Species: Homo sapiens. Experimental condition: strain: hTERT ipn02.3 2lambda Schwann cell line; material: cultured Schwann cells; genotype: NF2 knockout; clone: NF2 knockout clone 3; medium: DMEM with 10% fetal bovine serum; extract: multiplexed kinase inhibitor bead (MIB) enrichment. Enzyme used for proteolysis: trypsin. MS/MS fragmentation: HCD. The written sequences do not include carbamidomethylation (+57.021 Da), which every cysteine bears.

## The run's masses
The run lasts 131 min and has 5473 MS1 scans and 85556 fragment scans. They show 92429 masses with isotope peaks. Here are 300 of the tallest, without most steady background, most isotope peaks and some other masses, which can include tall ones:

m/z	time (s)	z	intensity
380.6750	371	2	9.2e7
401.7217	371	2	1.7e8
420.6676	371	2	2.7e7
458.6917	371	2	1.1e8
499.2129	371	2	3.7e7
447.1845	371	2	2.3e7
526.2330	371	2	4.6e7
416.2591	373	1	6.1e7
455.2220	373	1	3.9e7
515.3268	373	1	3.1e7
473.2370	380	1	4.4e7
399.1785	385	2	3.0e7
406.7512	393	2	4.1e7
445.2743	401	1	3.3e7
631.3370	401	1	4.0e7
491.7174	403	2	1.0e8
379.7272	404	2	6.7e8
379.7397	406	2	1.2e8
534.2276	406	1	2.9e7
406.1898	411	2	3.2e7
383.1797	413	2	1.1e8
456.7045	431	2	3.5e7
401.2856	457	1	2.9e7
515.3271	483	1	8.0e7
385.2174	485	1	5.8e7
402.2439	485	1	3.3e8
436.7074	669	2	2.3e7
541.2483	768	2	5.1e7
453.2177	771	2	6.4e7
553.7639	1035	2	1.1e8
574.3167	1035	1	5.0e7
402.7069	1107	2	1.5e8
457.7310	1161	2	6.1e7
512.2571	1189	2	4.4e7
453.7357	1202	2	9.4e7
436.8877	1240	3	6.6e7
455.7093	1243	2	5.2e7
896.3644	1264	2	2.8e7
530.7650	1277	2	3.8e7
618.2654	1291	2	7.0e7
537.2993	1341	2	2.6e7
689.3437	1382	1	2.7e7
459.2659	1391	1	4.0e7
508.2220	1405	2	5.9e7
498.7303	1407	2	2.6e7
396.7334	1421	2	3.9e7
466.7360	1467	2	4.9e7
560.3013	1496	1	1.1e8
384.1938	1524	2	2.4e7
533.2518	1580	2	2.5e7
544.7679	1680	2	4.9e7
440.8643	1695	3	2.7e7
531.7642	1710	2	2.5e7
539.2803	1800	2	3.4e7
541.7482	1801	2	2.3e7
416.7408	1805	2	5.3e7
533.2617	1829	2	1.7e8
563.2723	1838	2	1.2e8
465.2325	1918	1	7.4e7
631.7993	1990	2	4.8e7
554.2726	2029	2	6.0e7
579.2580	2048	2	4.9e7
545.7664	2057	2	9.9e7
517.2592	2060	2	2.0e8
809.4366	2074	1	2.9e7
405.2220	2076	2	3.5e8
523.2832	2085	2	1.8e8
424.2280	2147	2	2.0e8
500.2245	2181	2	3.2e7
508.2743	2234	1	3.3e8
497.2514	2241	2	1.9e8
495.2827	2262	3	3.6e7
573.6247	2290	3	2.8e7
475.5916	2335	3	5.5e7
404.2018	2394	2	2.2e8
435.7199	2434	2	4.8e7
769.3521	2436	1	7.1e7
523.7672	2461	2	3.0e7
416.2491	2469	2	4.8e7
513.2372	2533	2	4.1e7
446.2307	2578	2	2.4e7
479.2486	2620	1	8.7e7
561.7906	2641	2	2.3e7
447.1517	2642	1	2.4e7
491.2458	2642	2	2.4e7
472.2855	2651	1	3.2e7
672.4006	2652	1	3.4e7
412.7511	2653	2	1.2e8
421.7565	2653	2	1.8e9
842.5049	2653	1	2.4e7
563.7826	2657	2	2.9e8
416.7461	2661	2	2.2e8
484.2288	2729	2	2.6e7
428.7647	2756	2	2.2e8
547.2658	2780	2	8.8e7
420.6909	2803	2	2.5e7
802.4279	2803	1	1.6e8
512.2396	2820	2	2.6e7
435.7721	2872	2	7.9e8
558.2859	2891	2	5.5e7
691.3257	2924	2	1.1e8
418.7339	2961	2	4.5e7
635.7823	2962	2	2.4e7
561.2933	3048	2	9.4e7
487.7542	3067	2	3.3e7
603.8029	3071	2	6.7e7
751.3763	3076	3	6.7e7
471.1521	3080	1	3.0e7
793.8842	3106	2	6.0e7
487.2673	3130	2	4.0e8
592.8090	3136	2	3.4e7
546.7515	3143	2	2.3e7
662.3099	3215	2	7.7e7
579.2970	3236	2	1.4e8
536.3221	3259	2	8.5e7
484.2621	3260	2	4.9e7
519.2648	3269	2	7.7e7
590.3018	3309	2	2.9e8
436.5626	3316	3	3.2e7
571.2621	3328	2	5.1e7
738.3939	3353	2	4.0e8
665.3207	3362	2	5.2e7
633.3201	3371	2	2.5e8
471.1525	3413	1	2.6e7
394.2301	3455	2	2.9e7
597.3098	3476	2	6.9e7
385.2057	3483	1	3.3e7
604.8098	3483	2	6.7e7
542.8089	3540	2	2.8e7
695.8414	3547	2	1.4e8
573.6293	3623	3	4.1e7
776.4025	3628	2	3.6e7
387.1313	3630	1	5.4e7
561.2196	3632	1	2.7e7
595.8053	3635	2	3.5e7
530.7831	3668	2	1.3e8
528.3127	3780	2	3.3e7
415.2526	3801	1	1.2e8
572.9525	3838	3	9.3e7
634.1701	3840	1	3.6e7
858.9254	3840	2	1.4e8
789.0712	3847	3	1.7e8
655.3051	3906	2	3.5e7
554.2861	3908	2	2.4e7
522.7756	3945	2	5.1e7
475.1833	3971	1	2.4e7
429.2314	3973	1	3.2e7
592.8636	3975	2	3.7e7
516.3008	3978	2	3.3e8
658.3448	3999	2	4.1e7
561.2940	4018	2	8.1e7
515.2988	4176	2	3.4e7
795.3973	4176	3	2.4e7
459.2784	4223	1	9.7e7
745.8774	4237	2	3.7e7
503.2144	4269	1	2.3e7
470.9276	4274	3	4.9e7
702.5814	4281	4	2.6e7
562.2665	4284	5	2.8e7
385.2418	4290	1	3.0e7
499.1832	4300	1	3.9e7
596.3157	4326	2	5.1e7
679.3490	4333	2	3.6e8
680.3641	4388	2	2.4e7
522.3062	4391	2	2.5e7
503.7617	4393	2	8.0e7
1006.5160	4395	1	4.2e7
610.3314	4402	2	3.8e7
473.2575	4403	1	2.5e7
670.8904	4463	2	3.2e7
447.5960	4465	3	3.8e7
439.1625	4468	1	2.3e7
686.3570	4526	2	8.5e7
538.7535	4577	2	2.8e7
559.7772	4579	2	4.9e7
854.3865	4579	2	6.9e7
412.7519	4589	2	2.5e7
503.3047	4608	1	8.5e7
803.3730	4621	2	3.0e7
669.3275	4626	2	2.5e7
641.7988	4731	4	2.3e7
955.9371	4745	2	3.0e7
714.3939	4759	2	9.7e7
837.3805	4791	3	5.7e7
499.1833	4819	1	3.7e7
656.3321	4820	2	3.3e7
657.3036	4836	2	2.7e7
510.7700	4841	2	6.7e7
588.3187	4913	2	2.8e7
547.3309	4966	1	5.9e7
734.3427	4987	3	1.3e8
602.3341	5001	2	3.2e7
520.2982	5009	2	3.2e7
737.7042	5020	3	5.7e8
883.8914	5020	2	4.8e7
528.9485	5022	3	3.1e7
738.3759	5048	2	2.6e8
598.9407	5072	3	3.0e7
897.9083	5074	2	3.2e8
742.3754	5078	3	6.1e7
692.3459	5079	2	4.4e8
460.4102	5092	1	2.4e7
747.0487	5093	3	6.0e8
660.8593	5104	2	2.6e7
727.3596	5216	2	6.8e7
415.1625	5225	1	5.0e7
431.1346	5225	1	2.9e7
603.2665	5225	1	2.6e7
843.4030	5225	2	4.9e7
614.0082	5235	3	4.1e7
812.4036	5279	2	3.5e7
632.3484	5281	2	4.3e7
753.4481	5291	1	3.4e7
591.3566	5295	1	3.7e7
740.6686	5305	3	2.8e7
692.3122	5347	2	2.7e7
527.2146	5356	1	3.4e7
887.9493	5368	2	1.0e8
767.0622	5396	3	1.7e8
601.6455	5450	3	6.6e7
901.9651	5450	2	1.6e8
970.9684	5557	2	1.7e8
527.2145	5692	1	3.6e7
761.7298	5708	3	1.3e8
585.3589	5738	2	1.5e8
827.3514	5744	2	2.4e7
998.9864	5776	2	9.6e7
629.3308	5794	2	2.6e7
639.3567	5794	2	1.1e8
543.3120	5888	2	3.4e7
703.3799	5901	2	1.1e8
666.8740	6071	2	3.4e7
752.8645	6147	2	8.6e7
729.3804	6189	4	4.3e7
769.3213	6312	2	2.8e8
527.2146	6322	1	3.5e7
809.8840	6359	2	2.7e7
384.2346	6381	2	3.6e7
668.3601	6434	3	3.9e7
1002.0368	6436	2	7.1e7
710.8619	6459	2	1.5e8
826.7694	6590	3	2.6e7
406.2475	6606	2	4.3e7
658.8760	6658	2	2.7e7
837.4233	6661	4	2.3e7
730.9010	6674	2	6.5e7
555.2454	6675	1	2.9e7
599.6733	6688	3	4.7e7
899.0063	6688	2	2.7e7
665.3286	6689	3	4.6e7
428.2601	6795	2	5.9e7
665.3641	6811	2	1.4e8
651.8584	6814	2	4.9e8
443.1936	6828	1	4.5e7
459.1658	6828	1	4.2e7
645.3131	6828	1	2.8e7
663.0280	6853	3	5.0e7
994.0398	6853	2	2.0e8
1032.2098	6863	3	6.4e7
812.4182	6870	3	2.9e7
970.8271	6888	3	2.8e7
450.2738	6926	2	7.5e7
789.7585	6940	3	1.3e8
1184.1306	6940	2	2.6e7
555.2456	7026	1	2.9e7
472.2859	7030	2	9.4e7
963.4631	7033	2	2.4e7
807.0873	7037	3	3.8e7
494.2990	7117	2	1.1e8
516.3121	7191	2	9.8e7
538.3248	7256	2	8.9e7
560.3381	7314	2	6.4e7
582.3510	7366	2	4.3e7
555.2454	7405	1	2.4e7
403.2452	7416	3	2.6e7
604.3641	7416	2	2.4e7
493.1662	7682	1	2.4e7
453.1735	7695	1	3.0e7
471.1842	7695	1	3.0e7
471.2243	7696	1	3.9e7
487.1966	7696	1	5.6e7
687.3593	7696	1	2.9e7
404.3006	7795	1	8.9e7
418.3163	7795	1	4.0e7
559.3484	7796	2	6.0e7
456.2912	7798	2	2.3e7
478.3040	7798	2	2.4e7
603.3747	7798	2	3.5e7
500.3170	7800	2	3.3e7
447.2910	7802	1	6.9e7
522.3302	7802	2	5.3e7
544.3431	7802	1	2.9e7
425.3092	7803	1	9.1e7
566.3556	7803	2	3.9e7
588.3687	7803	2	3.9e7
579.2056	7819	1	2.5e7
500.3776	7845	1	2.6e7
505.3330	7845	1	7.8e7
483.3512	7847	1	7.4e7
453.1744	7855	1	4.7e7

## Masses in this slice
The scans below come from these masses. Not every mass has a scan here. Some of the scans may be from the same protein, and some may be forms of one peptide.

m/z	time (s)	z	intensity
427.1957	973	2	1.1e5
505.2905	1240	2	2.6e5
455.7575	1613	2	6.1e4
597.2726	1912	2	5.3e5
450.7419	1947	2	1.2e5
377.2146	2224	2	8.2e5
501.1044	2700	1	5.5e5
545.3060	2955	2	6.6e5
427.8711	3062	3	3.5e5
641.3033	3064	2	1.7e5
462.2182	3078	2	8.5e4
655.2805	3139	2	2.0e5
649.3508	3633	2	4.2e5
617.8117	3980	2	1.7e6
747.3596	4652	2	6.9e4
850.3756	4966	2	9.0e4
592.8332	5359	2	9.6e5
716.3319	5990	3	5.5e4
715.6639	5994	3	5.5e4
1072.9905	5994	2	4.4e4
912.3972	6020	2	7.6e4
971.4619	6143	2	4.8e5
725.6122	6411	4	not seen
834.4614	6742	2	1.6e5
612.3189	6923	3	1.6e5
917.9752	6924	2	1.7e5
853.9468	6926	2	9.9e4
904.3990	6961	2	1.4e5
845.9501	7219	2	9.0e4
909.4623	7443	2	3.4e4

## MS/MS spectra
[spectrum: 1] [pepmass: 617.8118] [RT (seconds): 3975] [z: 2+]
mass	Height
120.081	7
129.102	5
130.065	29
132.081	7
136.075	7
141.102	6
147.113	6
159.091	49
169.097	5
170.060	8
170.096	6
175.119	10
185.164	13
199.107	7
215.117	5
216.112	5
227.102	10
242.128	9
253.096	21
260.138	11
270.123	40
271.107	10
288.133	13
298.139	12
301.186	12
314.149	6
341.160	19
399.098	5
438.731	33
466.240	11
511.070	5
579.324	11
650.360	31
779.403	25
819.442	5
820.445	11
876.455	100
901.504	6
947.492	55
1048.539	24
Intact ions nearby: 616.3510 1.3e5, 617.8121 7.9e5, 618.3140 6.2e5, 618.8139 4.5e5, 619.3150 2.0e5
Candidate: WTAPEAIQYR (probable)
Protein: Ephrin type-B receptor 2 (EPHB2, P29323) (or a close relative)
Peak identities: 876.455 y_7, 947.492 y_8, 159.091 imm W, 270.123 b_2-H2O, 438.731 y_7++, 650.360 y_5, 779.403 y_6, 1048.539 y_9, 341.160 b_3-H2O, 288.133 b_2, 298.139 internal APE, 579.324 y_4, 466.240 y_3, 260.138 a_2, 175.119 y_1, 227.102 internal PE, 199.107 internal PE-CO, 136.075 imm Y, 141.102 internal AP-CO, 169.097 internal AP

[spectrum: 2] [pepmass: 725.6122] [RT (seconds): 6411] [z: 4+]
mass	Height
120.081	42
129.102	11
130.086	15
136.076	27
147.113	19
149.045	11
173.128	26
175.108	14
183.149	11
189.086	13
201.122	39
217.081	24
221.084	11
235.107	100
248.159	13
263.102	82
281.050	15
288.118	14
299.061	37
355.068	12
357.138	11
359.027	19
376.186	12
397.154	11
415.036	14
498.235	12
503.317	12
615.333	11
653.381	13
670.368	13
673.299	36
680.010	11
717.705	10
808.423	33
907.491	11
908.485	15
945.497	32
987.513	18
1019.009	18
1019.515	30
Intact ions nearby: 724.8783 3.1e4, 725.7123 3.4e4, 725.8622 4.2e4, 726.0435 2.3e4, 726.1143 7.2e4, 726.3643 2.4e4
Candidate: DFLSEASIM[Oxidation]GQFDHPNVIHLEGVVTK (probable)
Protein: Ephrin type-B receptor 2 (EPHB2, P29323)
Peak identities: 235.107 a_2, 263.102 b_2, 120.081 imm F, 201.122 internal LS, 945.497 y_17++, 1019.515 y_18++ isotope, 173.128 internal LS-CO, 217.081 internal SE, 147.113 y_1, 1019.009 y_18++, 130.086 y_1-NH3, 288.118 internal SEA, 248.159 y_2, 653.381 y_12++, 189.086 internal SE-CO, 503.317 y_5, 376.186 b_3, 615.333 y_6-NH3, 129.102 y_1-H2O

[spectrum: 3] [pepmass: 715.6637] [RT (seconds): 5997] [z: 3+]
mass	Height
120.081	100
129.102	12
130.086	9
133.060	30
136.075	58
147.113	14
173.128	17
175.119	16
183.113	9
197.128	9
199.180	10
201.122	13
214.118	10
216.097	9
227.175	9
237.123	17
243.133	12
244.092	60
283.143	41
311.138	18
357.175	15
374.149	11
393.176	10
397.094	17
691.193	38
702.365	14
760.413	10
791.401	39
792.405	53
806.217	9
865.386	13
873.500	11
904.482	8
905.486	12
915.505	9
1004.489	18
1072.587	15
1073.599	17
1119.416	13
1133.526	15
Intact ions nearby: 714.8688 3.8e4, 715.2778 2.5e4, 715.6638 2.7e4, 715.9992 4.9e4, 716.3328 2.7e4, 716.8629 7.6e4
Candidate: TYQVCNVFESSQNNWLR (probable)
Protein: Ephrin type-B receptor 2 (EPHB2, P29323)
Peak identities: 120.081 imm F, 136.075 imm Y, 1004.489 y_8, 237.123 a_2, 175.119 y_1, 1133.526 y_9, 702.365 y_5, 865.386 b_7, 374.149 internal VCN, 393.176 b_3

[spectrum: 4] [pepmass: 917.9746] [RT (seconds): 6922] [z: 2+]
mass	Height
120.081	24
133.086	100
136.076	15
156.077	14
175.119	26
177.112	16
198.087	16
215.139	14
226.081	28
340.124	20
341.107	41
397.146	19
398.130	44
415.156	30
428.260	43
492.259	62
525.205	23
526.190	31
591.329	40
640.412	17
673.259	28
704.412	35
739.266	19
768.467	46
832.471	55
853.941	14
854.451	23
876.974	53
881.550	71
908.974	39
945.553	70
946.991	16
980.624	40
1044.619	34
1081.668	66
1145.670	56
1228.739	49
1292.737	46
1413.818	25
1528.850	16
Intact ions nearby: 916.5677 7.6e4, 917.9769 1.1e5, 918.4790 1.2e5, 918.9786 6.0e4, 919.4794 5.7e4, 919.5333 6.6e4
Candidate: QNDGQFTVIQLVGM[Oxidation]LR (confident)
Protein: Ephrin type-B receptor 2 (EPHB2, P29323) (or a close relative)
Peak identities: 881.550 y_8-CH4SO, 945.553 y_8, 1081.668 y_10-CH4SO, 492.259 y_4, 1145.670 y_10, 832.471 y_7, 1228.739 y_11-CH4SO, 768.467 y_7-CH4SO, 1292.737 y_11, 398.130 b_4-NH3, 428.260 y_4-CH4SO, 341.107 b_3-NH3, 980.624 y_9-CH4SO, 591.329 y_5, 908.974 parent-H2O++, 704.412 y_6, 1044.619 y_9, 526.190 b_5-NH3, 415.156 b_4, 226.081 b_2-NH3, 673.259 b_6-NH3, 175.119 y_1, 1413.818 y_13-CH4SO, 120.081 imm F, 525.205 b_5-H2O, 340.124 b_3-H2O, 397.146 b_4-H2O, 640.412 y_6-CH4SO, 1528.850 y_14-CH4SO, 853.941 y_15++

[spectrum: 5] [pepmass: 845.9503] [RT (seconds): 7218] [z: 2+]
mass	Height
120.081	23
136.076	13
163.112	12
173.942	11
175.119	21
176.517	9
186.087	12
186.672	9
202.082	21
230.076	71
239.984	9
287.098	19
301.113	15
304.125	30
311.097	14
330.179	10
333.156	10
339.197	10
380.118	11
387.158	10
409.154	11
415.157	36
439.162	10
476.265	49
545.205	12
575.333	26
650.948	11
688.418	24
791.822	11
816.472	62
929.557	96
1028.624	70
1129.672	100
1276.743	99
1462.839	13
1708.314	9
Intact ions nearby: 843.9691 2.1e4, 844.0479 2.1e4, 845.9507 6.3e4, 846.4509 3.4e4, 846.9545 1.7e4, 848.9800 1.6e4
Candidate: NDGQFTVIQLVGMLR (confident)
Protein: Ephrin type-B receptor 2 (EPHB2, P29323) (or a close relative)
Peak identities: 1129.672 y_10, 1276.743 y_11, 929.557 y_8, 230.076 b_2, 1028.624 y_9, 816.472 y_7, 476.265 y_4, 415.157 b_4, 575.333 y_5, 688.418 y_6, 120.081 imm F, 175.119 y_1, 202.082 a_2, 287.098 b_3, 301.113 internal DGQ, 186.087 internal GQ, 387.158 a_4, 333.156 internal GQF

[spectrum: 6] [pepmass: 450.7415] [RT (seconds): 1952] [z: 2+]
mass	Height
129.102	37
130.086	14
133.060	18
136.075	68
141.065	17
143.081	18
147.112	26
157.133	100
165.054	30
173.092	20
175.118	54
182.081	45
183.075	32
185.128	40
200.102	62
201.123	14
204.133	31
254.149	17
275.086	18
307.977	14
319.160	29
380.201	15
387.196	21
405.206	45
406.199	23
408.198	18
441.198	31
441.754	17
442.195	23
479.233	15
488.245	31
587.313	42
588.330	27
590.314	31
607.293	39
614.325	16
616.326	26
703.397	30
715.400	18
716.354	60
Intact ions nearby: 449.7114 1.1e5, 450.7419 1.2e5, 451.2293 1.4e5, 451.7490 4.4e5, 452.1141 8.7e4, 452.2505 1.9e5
Candidate: ALELPSDR (probable)
Protein: Protein FAM135B (FAM135B, Q49AJ0)
Peak identities: 157.133 a_2, 716.354 y_6, 175.118 y_1, 587.313 y_5, 185.128 b_2

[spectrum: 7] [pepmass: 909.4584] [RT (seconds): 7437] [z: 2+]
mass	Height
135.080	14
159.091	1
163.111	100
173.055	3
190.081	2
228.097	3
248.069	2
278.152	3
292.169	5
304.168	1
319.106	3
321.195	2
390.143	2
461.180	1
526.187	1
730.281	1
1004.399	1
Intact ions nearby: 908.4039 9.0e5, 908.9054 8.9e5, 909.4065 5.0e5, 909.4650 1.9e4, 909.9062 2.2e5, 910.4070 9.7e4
Candidate: [Gln->pyro-Glu]-QNDGQFTVIQLVGM[Oxidation]LR (possible)
Protein: Ephrin type-B receptor 2 (EPHB2, P29323) (or a close relative), if the peptide is right
Peak identities: 526.187 b_5

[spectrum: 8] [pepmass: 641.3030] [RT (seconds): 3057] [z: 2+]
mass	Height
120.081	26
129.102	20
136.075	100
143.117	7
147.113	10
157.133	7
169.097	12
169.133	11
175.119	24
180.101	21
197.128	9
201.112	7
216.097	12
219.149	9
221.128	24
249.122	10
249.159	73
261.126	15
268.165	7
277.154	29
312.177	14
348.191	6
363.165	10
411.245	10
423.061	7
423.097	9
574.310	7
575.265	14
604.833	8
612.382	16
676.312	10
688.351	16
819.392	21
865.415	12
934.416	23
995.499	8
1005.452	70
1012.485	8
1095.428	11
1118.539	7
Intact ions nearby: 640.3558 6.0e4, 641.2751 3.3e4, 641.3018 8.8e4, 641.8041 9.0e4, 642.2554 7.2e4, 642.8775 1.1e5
Candidate: YLADMNYVHR (confident)
Protein: Ephrin type-B receptor 2 (EPHB2, P29323)
Peak identities: 136.075 imm Y, 249.159 a_2, 1005.452 y_8, 277.154 b_2, 175.119 y_1, 934.416 y_7, 819.392 y_6, 688.351 y_5, 312.177 y_2, 411.245 y_3, 574.310 y_4, 1118.539 y_9, 348.191 b_3

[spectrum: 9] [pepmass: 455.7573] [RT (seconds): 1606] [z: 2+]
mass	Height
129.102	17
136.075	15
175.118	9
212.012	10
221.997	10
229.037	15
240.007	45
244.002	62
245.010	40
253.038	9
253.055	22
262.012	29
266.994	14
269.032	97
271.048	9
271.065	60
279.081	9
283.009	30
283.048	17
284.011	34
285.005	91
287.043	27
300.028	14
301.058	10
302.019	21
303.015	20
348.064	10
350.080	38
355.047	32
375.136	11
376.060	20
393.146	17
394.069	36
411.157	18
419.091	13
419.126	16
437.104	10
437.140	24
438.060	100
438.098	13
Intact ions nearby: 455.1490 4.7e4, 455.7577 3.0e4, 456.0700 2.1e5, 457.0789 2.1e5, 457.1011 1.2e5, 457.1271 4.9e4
Candidate: GVTLAGHQK (possible)
Protein: Ephrin type-B receptor 2 (EPHB2, P29323) (or a close relative), if the peptide is right
Peak identities: 129.102 a_2

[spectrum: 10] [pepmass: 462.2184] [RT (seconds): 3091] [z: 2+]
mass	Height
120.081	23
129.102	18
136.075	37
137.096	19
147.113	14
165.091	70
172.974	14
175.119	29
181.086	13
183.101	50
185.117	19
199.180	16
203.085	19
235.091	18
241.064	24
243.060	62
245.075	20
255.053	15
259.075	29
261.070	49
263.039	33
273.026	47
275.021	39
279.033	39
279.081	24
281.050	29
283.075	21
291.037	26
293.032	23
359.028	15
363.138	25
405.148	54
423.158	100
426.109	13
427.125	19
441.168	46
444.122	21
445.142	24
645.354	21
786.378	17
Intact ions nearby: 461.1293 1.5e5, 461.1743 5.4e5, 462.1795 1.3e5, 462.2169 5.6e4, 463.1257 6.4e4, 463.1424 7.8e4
Candidate: no reliable match

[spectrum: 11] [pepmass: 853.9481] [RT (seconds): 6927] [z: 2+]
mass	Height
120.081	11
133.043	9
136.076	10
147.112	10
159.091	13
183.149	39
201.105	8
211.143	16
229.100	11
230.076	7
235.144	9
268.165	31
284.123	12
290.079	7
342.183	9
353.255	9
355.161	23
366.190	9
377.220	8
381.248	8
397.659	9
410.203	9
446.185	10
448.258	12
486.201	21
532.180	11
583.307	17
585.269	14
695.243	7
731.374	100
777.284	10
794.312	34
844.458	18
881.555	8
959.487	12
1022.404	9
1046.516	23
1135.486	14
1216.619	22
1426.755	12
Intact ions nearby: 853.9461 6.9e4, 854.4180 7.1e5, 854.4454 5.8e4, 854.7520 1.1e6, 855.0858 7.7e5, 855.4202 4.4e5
Candidate: NDGQFTVIQLVGM[Oxidation]LR (possible)
Protein: Ephrin type-B receptor 2 (EPHB2, P29323) (or a close relative), if the peptide is right
Peak identities: 120.081 imm F, 881.555 y_8-CH4SO, 230.076 b_2
Likely co-fragmented peptide: VYCENQPMLPIGLSDIPGEAMVK (3+, m/z 854.42): 147.112 y_1, 377.220 y_3, 448.258 y_4, 731.374 y_7, 794.312 b_6, 844.458 y_8, 959.487 y_9, 1022.404 b_8, 1046.516 y_10, 1135.486 b_9, 1216.619 y_12, 1426.755 y_14

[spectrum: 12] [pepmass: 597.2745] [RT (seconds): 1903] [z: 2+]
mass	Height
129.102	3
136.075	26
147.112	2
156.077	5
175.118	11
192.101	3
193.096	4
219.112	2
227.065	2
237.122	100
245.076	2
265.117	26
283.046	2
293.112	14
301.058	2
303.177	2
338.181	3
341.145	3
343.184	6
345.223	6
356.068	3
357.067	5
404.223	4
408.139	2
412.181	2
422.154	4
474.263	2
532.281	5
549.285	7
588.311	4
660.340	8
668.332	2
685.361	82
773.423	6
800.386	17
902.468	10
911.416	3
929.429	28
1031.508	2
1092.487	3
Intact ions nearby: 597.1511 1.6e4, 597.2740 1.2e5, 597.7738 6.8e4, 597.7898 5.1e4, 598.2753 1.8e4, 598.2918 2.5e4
Candidate: TYEDPNEAVR (confident)
Protein: Ephrin type-B receptor 2 (EPHB2, P29323) (or a close relative)
Peak identities: 237.122 a_2, 685.361 y_6, 929.429 y_8, 136.075 imm Y, 265.117 b_2, 800.386 y_7, 293.112 internal YE, 175.118 y_1, 345.223 y_3, 343.184 y_6++, 588.311 y_5, 1092.487 y_9, 911.416 y_8-H2O, 341.145 internal PNE, 408.139 internal YED, 412.181 internal PNEA, 245.076 internal ED, 474.263 y_4, 227.065 internal ED-H2O, 668.332 y_6-NH3

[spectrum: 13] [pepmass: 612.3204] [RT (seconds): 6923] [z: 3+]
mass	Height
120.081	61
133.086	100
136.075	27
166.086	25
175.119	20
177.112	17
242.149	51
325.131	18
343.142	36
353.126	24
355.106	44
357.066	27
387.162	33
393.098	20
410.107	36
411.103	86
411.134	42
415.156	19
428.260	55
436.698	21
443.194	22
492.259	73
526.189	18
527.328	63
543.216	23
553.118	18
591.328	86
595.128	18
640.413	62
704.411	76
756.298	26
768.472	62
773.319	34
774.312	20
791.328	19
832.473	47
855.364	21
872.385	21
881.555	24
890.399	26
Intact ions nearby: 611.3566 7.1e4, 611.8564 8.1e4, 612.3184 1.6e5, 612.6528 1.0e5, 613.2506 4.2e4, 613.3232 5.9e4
The same neutral mass as scan 4, in a different charge state and at about the same time. The peaks in common include that scan's b_4, y_1, y_4, y_5, y_6 and y_7.
Candidate: QNDGQFTVIQLVGM[Oxidation]LR (confident)
Protein: Ephrin type-B receptor 2 (EPHB2, P29323) (or a close relative)
Peak identities: 591.328 y_5, 704.411 y_6, 492.259 y_4, 527.328 y_5-CH4SO, 640.413 y_6-CH4SO, 768.472 y_7-CH4SO, 120.081 imm F, 428.260 y_4-CH4SO, 832.473 y_7, 773.319 b_7-H2O, 387.162 a_4, 890.399 b_8, 881.555 y_8-CH4SO, 543.216 b_5, 872.385 b_8-H2O, 175.119 y_1, 791.328 b_7, 415.156 b_4, 526.189 b_5-NH3

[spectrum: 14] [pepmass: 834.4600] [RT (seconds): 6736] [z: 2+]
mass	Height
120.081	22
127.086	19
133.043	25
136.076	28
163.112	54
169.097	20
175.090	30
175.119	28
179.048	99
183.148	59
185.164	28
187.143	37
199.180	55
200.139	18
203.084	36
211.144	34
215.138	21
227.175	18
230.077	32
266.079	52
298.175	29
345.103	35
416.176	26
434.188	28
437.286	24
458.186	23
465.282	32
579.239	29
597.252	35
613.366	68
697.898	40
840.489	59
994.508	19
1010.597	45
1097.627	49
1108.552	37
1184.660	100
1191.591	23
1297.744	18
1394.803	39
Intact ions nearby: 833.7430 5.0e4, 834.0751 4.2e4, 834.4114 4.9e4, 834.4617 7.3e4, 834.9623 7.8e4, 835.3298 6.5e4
Candidate: AMAPLSSGINLPLLDR (confident)
Protein: Ephrin type-B receptor 2 (EPHB2, P29323)
Peak identities: 1184.660 y_11, 613.366 y_5, 840.489 y_7, 1097.627 y_10, 1010.597 y_9, 697.898 y_13++, 1394.803 y_13, 203.084 b_2, 175.090 a_2, 298.175 internal PLS, 175.119 y_1, 1297.744 y_12

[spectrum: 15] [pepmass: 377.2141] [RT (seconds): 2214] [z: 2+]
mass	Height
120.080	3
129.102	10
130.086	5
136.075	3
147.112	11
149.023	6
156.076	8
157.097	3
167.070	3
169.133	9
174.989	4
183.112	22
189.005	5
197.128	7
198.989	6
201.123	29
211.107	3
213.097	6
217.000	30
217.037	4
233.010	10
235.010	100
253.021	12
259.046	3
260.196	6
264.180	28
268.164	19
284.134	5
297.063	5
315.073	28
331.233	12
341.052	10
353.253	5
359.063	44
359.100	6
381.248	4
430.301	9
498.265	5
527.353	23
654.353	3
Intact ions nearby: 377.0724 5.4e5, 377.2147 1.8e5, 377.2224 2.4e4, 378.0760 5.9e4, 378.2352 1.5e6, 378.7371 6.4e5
Candidate: VGVTLAGH (probable)
Protein: Ephrin type-B receptor 2 (EPHB2, P29323)
Peak identities: 129.102 a_2, 156.076 y_1, 213.097 y_2, 498.265 y_5, 284.134 y_3, 157.097 b_2, 654.353 y_7

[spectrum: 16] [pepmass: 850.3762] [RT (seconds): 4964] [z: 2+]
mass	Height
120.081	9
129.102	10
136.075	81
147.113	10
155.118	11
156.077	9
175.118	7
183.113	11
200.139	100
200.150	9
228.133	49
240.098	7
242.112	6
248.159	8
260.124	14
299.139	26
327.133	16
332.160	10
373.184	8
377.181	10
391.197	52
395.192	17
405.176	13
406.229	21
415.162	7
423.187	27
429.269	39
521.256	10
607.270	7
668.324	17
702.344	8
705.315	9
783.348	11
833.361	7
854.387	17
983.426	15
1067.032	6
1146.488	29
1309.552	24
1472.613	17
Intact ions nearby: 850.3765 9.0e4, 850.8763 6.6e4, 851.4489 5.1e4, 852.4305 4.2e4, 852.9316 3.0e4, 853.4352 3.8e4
Candidate: NLYYYEADFDSATK (confident)
Protein: Ephrin type-B receptor 2 (EPHB2, P29323)
Peak identities: 200.139 a_2, 136.075 imm Y, 391.197 b_3, 228.133 b_2, 1146.488 y_10, 299.139 internal YY-CO, 1309.552 y_11, 406.229 y_4, 1472.613 y_12, 854.387 y_8, 668.324 y_6, 327.133 internal YY, 983.426 y_9, 260.124 internal SAT, 783.348 y_7, 521.256 y_5, 147.113 y_1, 129.102 y_1-H2O, 120.081 imm F, 248.159 y_2, 373.184 b_3-H2O, 242.112 internal SAT-H2O

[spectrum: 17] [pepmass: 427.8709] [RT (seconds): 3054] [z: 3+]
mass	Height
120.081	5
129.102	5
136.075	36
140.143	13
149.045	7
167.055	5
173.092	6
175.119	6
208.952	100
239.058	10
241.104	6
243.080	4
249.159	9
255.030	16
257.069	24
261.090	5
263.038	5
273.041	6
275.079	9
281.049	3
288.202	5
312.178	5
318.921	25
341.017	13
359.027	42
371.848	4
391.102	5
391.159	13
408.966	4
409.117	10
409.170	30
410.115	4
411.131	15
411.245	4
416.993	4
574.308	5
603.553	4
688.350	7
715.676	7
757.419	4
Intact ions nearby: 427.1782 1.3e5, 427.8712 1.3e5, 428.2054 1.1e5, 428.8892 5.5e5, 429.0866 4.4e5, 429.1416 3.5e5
The same neutral mass as scan 8, at another charge and at about the same time. The peaks in common include scan 8's y_1, y_2, y_3, y_4 and y_5.
Candidate: YLADMNYVHR (probable)
Protein: Ephrin type-B receptor 2 (EPHB2, P29323)
Peak identities: 136.075 imm Y, 249.159 a_2, 688.350 y_5, 175.119 y_1, 312.178 y_2, 574.308 y_4, 411.245 y_3

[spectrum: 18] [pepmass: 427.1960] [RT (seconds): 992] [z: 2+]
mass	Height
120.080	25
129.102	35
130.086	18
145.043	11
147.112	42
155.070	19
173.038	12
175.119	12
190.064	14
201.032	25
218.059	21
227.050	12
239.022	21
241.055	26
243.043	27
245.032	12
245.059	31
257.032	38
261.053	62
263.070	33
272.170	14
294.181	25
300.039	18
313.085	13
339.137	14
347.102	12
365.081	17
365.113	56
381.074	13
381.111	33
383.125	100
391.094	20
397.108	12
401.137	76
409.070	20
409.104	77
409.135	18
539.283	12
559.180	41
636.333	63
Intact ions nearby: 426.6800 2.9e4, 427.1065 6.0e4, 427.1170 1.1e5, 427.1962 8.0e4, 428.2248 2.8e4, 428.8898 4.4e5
Candidate: GCPSGTFK (confident)
Protein: Ephrin type-B receptor 2 (EPHB2, P29323)
Peak identities: 636.333 y_6, 147.112 y_1, 129.102 y_1-H2O, 294.181 y_2, 120.080 imm F, 218.059 b_2, 130.086 y_1-NH3, 190.064 a_2, 539.283 y_5

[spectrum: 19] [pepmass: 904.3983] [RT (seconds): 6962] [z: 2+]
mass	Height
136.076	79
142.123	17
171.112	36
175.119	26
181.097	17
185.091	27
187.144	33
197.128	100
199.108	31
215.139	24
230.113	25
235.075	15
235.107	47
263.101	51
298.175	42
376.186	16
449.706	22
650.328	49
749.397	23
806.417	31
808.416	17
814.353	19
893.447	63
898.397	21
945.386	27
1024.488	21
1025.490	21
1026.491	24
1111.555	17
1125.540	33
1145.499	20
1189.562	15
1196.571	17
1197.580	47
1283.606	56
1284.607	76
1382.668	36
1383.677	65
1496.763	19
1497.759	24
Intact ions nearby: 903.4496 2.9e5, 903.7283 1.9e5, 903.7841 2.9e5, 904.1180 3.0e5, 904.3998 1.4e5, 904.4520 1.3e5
Candidate: DFLSEASIMGQFDHPN (probable)
Protein: Ephrin type-B receptor 2 (EPHB2, P29323) (or a close relative)
Peak identities: 263.101 b_2, 235.107 a_2, 945.386 y_8, 230.113 y_2, 1145.499 y_10, 376.186 b_3

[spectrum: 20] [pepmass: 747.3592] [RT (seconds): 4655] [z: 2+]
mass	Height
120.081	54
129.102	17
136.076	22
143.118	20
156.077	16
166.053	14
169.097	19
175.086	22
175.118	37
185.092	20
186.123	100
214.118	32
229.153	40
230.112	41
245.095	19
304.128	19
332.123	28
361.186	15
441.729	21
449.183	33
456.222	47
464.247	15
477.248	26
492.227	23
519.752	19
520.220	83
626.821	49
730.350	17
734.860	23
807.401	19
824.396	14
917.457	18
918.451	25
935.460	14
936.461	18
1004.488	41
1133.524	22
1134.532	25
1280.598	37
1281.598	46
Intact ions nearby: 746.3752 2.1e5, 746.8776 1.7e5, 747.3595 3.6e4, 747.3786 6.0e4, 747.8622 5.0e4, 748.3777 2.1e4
Relative to scan 3, the neutral mass is about 651.27 Da lighter. Shared peaks include scan 3's y_1, y_8 and y_9. Shifted by that mass: scan 3's b_7 to 214.118 (b_2 here).
Candidate: NVFESSQNNWLR (probable)
Protein: Ephrin type-B receptor 2 (EPHB2, P29323)
Peak identities: 186.123 a_2, 120.081 imm F, 1281.598 y_10 isotope, 1004.488 y_8, 175.118 y_1, 1280.598 y_10, 214.118 b_2, 1134.532 y_9 isotope, 1133.524 y_9, 917.457 y_7, 361.186 b_3

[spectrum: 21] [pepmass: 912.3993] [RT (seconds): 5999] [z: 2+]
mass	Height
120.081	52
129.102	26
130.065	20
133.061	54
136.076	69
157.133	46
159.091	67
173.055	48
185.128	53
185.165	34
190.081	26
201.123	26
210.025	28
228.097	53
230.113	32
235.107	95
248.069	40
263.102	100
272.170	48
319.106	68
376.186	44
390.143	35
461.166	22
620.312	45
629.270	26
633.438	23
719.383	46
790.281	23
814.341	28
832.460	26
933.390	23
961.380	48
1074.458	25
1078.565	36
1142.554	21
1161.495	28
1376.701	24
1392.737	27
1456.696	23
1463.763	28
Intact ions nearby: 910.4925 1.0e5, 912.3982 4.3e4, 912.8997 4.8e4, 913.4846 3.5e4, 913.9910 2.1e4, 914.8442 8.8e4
Compared with scan 19, the neutral mass is about 16.00 Da heavier. Recurring here: that scan's b_2, b_3 and y_2. Moved by the same mass: that scan's y_8 to 961.380, y_10 to 1161.495.
Candidate: DFLSEASIM[Oxidation]GQFDHPN (confident)
Protein: Ephrin type-B receptor 2 (EPHB2, P29323) (or a close relative)
Peak identities: 263.102 b_2, 235.107 a_2, 133.061 y_1, 120.081 imm F, 961.380 y_8, 376.186 b_3, 230.113 y_2, 814.341 y_7, 1161.495 y_10, 629.270 y_5, 1074.458 y_9

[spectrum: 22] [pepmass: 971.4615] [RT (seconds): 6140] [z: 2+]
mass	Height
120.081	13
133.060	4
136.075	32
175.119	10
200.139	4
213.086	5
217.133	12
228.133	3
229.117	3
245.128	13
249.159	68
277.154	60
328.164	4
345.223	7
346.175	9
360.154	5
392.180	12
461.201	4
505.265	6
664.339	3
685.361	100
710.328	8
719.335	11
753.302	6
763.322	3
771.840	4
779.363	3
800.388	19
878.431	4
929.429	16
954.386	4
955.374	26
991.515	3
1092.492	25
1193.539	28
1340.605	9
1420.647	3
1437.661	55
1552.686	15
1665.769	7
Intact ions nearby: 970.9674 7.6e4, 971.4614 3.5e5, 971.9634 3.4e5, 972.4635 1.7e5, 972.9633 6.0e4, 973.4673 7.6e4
Relative to scan 12, the neutral mass is about 748.37 Da heavier. Shared peaks include that scan's y_1, y_3, y_6, y_7, y_8 and y_9.
Candidate: IYIDPFTYEDPNEAVR (confident)
Protein: Ephrin type-B receptor 2 (EPHB2, P29323) (or a close relative)
Peak identities: 685.361 y_6, 249.159 a_2, 277.154 b_2, 1437.661 y_12, 136.075 imm Y, 1193.539 y_10, 1092.492 y_9, 800.388 y_7, 929.429 y_8, 1552.686 y_13, 245.128 internal PF, 120.081 imm F, 217.133 internal PF-CO, 392.180 internal YID, 719.335 y_12++, 175.119 y_1, 1340.605 y_11, 346.175 internal PFT, 710.328 y_12-H2O++, 345.223 y_3, 1665.769 y_14, 505.265 b_4, 753.302 internal PFTYED, 360.154 internal DPF, 213.086 internal DP, 328.164 internal PFT-H2O, 461.201 internal DPFT, 229.117 internal ID

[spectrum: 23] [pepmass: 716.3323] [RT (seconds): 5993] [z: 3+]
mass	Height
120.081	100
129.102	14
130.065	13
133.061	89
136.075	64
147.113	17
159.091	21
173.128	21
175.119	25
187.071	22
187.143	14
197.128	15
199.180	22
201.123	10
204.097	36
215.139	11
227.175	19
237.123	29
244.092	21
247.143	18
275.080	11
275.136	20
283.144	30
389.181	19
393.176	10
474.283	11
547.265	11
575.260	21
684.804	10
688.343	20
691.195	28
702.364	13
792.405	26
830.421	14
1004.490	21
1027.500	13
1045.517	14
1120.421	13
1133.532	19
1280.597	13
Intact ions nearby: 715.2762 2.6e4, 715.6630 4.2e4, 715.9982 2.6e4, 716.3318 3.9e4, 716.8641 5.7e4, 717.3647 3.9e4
Candidate: TYQVCNVFESSQNNWLR as its M+2 isotope (confident)
Protein: Ephrin type-B receptor 2 (EPHB2, P29323)
Peak identities: 120.081 imm F, 136.075 imm Y, 237.123 a_2, 175.119 y_1, 1004.490 y_8, 159.091 imm W, 1133.532 y_9, 830.421 y_6, 702.364 y_5, 1280.597 y_10, 474.283 y_3, 393.176 b_3

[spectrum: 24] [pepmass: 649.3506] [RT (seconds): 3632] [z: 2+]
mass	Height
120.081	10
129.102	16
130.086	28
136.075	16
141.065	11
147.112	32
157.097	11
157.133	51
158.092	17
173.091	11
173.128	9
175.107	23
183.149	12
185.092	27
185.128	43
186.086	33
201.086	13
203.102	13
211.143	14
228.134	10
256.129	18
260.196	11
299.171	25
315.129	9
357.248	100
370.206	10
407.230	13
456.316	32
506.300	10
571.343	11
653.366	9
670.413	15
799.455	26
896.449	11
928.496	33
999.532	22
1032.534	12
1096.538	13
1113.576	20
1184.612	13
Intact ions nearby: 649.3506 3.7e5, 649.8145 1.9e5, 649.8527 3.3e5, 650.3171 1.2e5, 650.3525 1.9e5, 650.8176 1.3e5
Candidate: IANAEEVDVPIK (confident)
Protein: Ephrin type-B receptor 2 (EPHB2, P29323)
Peak identities: 357.248 y_3, 157.133 a_2, 185.128 b_2, 186.086 internal AN, 928.496 y_8, 456.316 y_4, 147.112 y_1, 130.086 y_1-NH3, 799.455 y_7, 299.171 b_3, 999.532 y_9, 1113.576 y_10, 158.092 internal AN-CO, 129.102 y_1-H2O, 670.413 y_6, 211.143 internal PI, 201.086 internal AE, 1184.612 y_11, 183.149 internal PI-CO, 260.196 y_2, 571.343 y_5, 173.091 internal AE-CO, 370.206 b_4, 315.129 internal NAE

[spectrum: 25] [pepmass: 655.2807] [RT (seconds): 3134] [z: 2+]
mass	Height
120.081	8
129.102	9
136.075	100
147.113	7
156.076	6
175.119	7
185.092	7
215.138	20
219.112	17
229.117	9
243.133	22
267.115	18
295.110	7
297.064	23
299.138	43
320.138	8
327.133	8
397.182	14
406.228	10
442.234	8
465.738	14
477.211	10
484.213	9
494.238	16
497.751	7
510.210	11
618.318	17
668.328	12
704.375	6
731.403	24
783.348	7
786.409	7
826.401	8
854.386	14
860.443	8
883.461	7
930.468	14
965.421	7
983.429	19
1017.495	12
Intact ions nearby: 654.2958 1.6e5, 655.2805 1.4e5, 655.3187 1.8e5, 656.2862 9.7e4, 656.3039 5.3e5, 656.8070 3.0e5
Against scan 16, the neutral mass is about 390.19 Da lighter. Recurring here: that scan's y_1, y_4, y_6, y_7, y_8 and y_9.
Candidate: YYEADFDSATK (confident)
Protein: Ephrin type-B receptor 2 (EPHB2, P29323)
Peak identities: 136.075 imm Y, 299.138 a_2, 983.429 y_9, 854.386 y_8, 668.328 y_6, 406.228 y_4, 129.102 y_1-H2O, 327.133 b_2, 120.081 imm F, 147.113 y_1, 965.421 y_9-H2O, 783.348 y_7

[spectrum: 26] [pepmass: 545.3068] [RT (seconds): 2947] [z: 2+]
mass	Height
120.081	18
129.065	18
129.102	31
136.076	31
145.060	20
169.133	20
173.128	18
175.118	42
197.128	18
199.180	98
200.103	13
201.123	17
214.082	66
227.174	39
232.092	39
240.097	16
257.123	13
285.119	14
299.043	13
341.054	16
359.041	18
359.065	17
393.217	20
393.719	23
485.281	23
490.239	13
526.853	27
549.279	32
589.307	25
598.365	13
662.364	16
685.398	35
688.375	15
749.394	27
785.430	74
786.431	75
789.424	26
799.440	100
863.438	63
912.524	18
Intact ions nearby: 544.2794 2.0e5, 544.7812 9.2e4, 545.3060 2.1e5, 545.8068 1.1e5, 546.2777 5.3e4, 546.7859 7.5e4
Candidate: ILNSIQVM[Oxidation]R (confident)
Protein: Ephrin type-B receptor 2 (EPHB2, P29323)
Peak identities: 799.440 y_7-CH4SO, 199.180 a_2, 863.438 y_7, 175.118 y_1, 227.174 b_2, 685.398 y_6-CH4SO, 549.279 y_4, 749.394 y_6, 485.281 y_4-CH4SO, 912.524 y_8-CH4SO, 662.364 y_5, 598.365 y_5-CH4SO

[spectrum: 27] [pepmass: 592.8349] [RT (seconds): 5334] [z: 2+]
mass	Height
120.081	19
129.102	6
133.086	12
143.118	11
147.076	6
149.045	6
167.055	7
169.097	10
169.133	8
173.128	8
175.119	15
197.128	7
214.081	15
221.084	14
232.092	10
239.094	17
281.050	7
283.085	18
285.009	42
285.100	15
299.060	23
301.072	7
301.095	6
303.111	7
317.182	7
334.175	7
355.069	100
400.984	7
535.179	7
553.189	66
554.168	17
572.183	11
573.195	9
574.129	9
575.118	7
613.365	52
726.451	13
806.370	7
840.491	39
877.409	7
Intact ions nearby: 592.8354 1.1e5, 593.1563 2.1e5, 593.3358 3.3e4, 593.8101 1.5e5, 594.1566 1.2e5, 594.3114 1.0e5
Compared with scan 14, this peptide measures about 483.25 Da lighter. Recurring here: that scan's y_1, y_5 and y_7.
Candidate: SSGINLPLLDR (confident)
Protein: Ephrin type-B receptor 2 (EPHB2, P29323)
Peak identities: 613.365 y_5, 840.491 y_7, 214.081 b_3-H2O, 175.119 y_1, 726.451 y_6, 232.092 b_3, 147.076 a_2

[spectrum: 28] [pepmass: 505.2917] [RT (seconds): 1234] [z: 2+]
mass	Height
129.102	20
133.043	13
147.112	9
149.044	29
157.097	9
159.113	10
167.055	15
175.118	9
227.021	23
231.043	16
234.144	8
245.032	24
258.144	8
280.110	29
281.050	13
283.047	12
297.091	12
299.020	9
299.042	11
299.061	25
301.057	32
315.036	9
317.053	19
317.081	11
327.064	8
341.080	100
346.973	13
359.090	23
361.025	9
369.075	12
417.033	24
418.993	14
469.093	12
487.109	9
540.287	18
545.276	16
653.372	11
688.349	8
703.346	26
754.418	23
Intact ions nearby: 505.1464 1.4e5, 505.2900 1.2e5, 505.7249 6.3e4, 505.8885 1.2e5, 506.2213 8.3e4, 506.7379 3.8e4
Relative to scan 15, this peptide measures about 256.16 Da heavier. Shared peaks include that scan's b_2. Shifted by that mass: scan 15's y_3 to 540.287 (y_5 here), y_5 to 754.418 (y_7 here).
Candidate: VGVTLAGHQK (probable)
Protein: Ephrin type-B receptor 2 (EPHB2, P29323)
Peak identities: 754.418 y_7, 129.102 a_2, 540.287 y_5, 653.372 y_6, 147.112 y_1, 157.097 b_2, 258.144 y_2-NH3

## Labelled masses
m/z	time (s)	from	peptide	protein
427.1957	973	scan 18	GCPSGTFK	EPHB2
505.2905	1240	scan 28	VGVTLAGHQK	EPHB2
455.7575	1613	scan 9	GVTLAGHQK (uncertain)	EPHB2 (or a close relative), if the peptide is right
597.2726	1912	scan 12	TYEDPNEAVR	EPHB2 (or a close relative)
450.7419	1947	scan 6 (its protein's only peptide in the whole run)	ALELPSDR	FAM135B (rests on one peptide)
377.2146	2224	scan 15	VGVTLAGH	EPHB2
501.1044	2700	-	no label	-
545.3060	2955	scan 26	ILNSIQVM[Oxidation]R	EPHB2
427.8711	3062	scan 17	YLADMNYVHR	EPHB2
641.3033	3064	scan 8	YLADMNYVHR	EPHB2
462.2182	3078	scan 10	no label	-
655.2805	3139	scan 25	YYEADFDSATK	EPHB2
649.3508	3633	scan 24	IANAEEVDVPIK	EPHB2
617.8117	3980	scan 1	WTAPEAIQYR	EPHB2 (or a close relative)
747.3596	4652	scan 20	NVFESSQNNWLR	EPHB2
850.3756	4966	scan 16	NLYYYEADFDSATK	EPHB2
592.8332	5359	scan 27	SSGINLPLLDR	EPHB2
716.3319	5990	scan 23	TYQVCNVFESSQNNWLR as its M+2 isotope	EPHB2
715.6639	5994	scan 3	TYQVCNVFESSQNNWLR	EPHB2
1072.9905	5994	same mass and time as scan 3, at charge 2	TYQVCNVFESSQNNWLR	EPHB2
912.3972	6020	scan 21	DFLSEASIM[Oxidation]GQFDHPN	EPHB2 (or a close relative)
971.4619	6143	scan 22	IYIDPFTYEDPNEAVR	EPHB2 (or a close relative)
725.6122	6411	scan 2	DFLSEASIM[Oxidation]GQFDHPNVIHLEGVVTK	EPHB2
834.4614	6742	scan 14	AMAPLSSGINLPLLDR	EPHB2
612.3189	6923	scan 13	QNDGQFTVIQLVGM[Oxidation]LR	EPHB2 (or a close relative)
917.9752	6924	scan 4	QNDGQFTVIQLVGM[Oxidation]LR	EPHB2 (or a close relative)
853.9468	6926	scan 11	NDGQFTVIQLVGM[Oxidation]LR (uncertain)	EPHB2 (or a close relative), if the peptide is right
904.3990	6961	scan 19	DFLSEASIMGQFDHPN	EPHB2 (or a close relative)
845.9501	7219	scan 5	NDGQFTVIQLVGMLR	EPHB2 (or a close relative)
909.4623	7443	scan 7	[Gln->pyro-Glu]-QNDGQFTVIQLVGM[Oxidation]LR (uncertain)	EPHB2 (or a close relative), if the peptide is right

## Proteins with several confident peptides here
- Scans 1, 2, 3, 4, 5, 8, 12, 13, 14, 15, 16, 17, 18, 19, 20, 21, 22, 23, 24, 25, 26, 27 and 28: 19 peptides of Ephrin type-B receptor 2 (EPHB2, P29323). These scans cover residues 58-74, 112-125, 227-238, 271-278, 595-610, 666-691, 713-728, 736-745, 792-801, 892-907, 956-965 and 967-975 of its 1055 residues. 6 of the peptides could also come from a close relative. Scans 7, 9 and 11 may belong here too.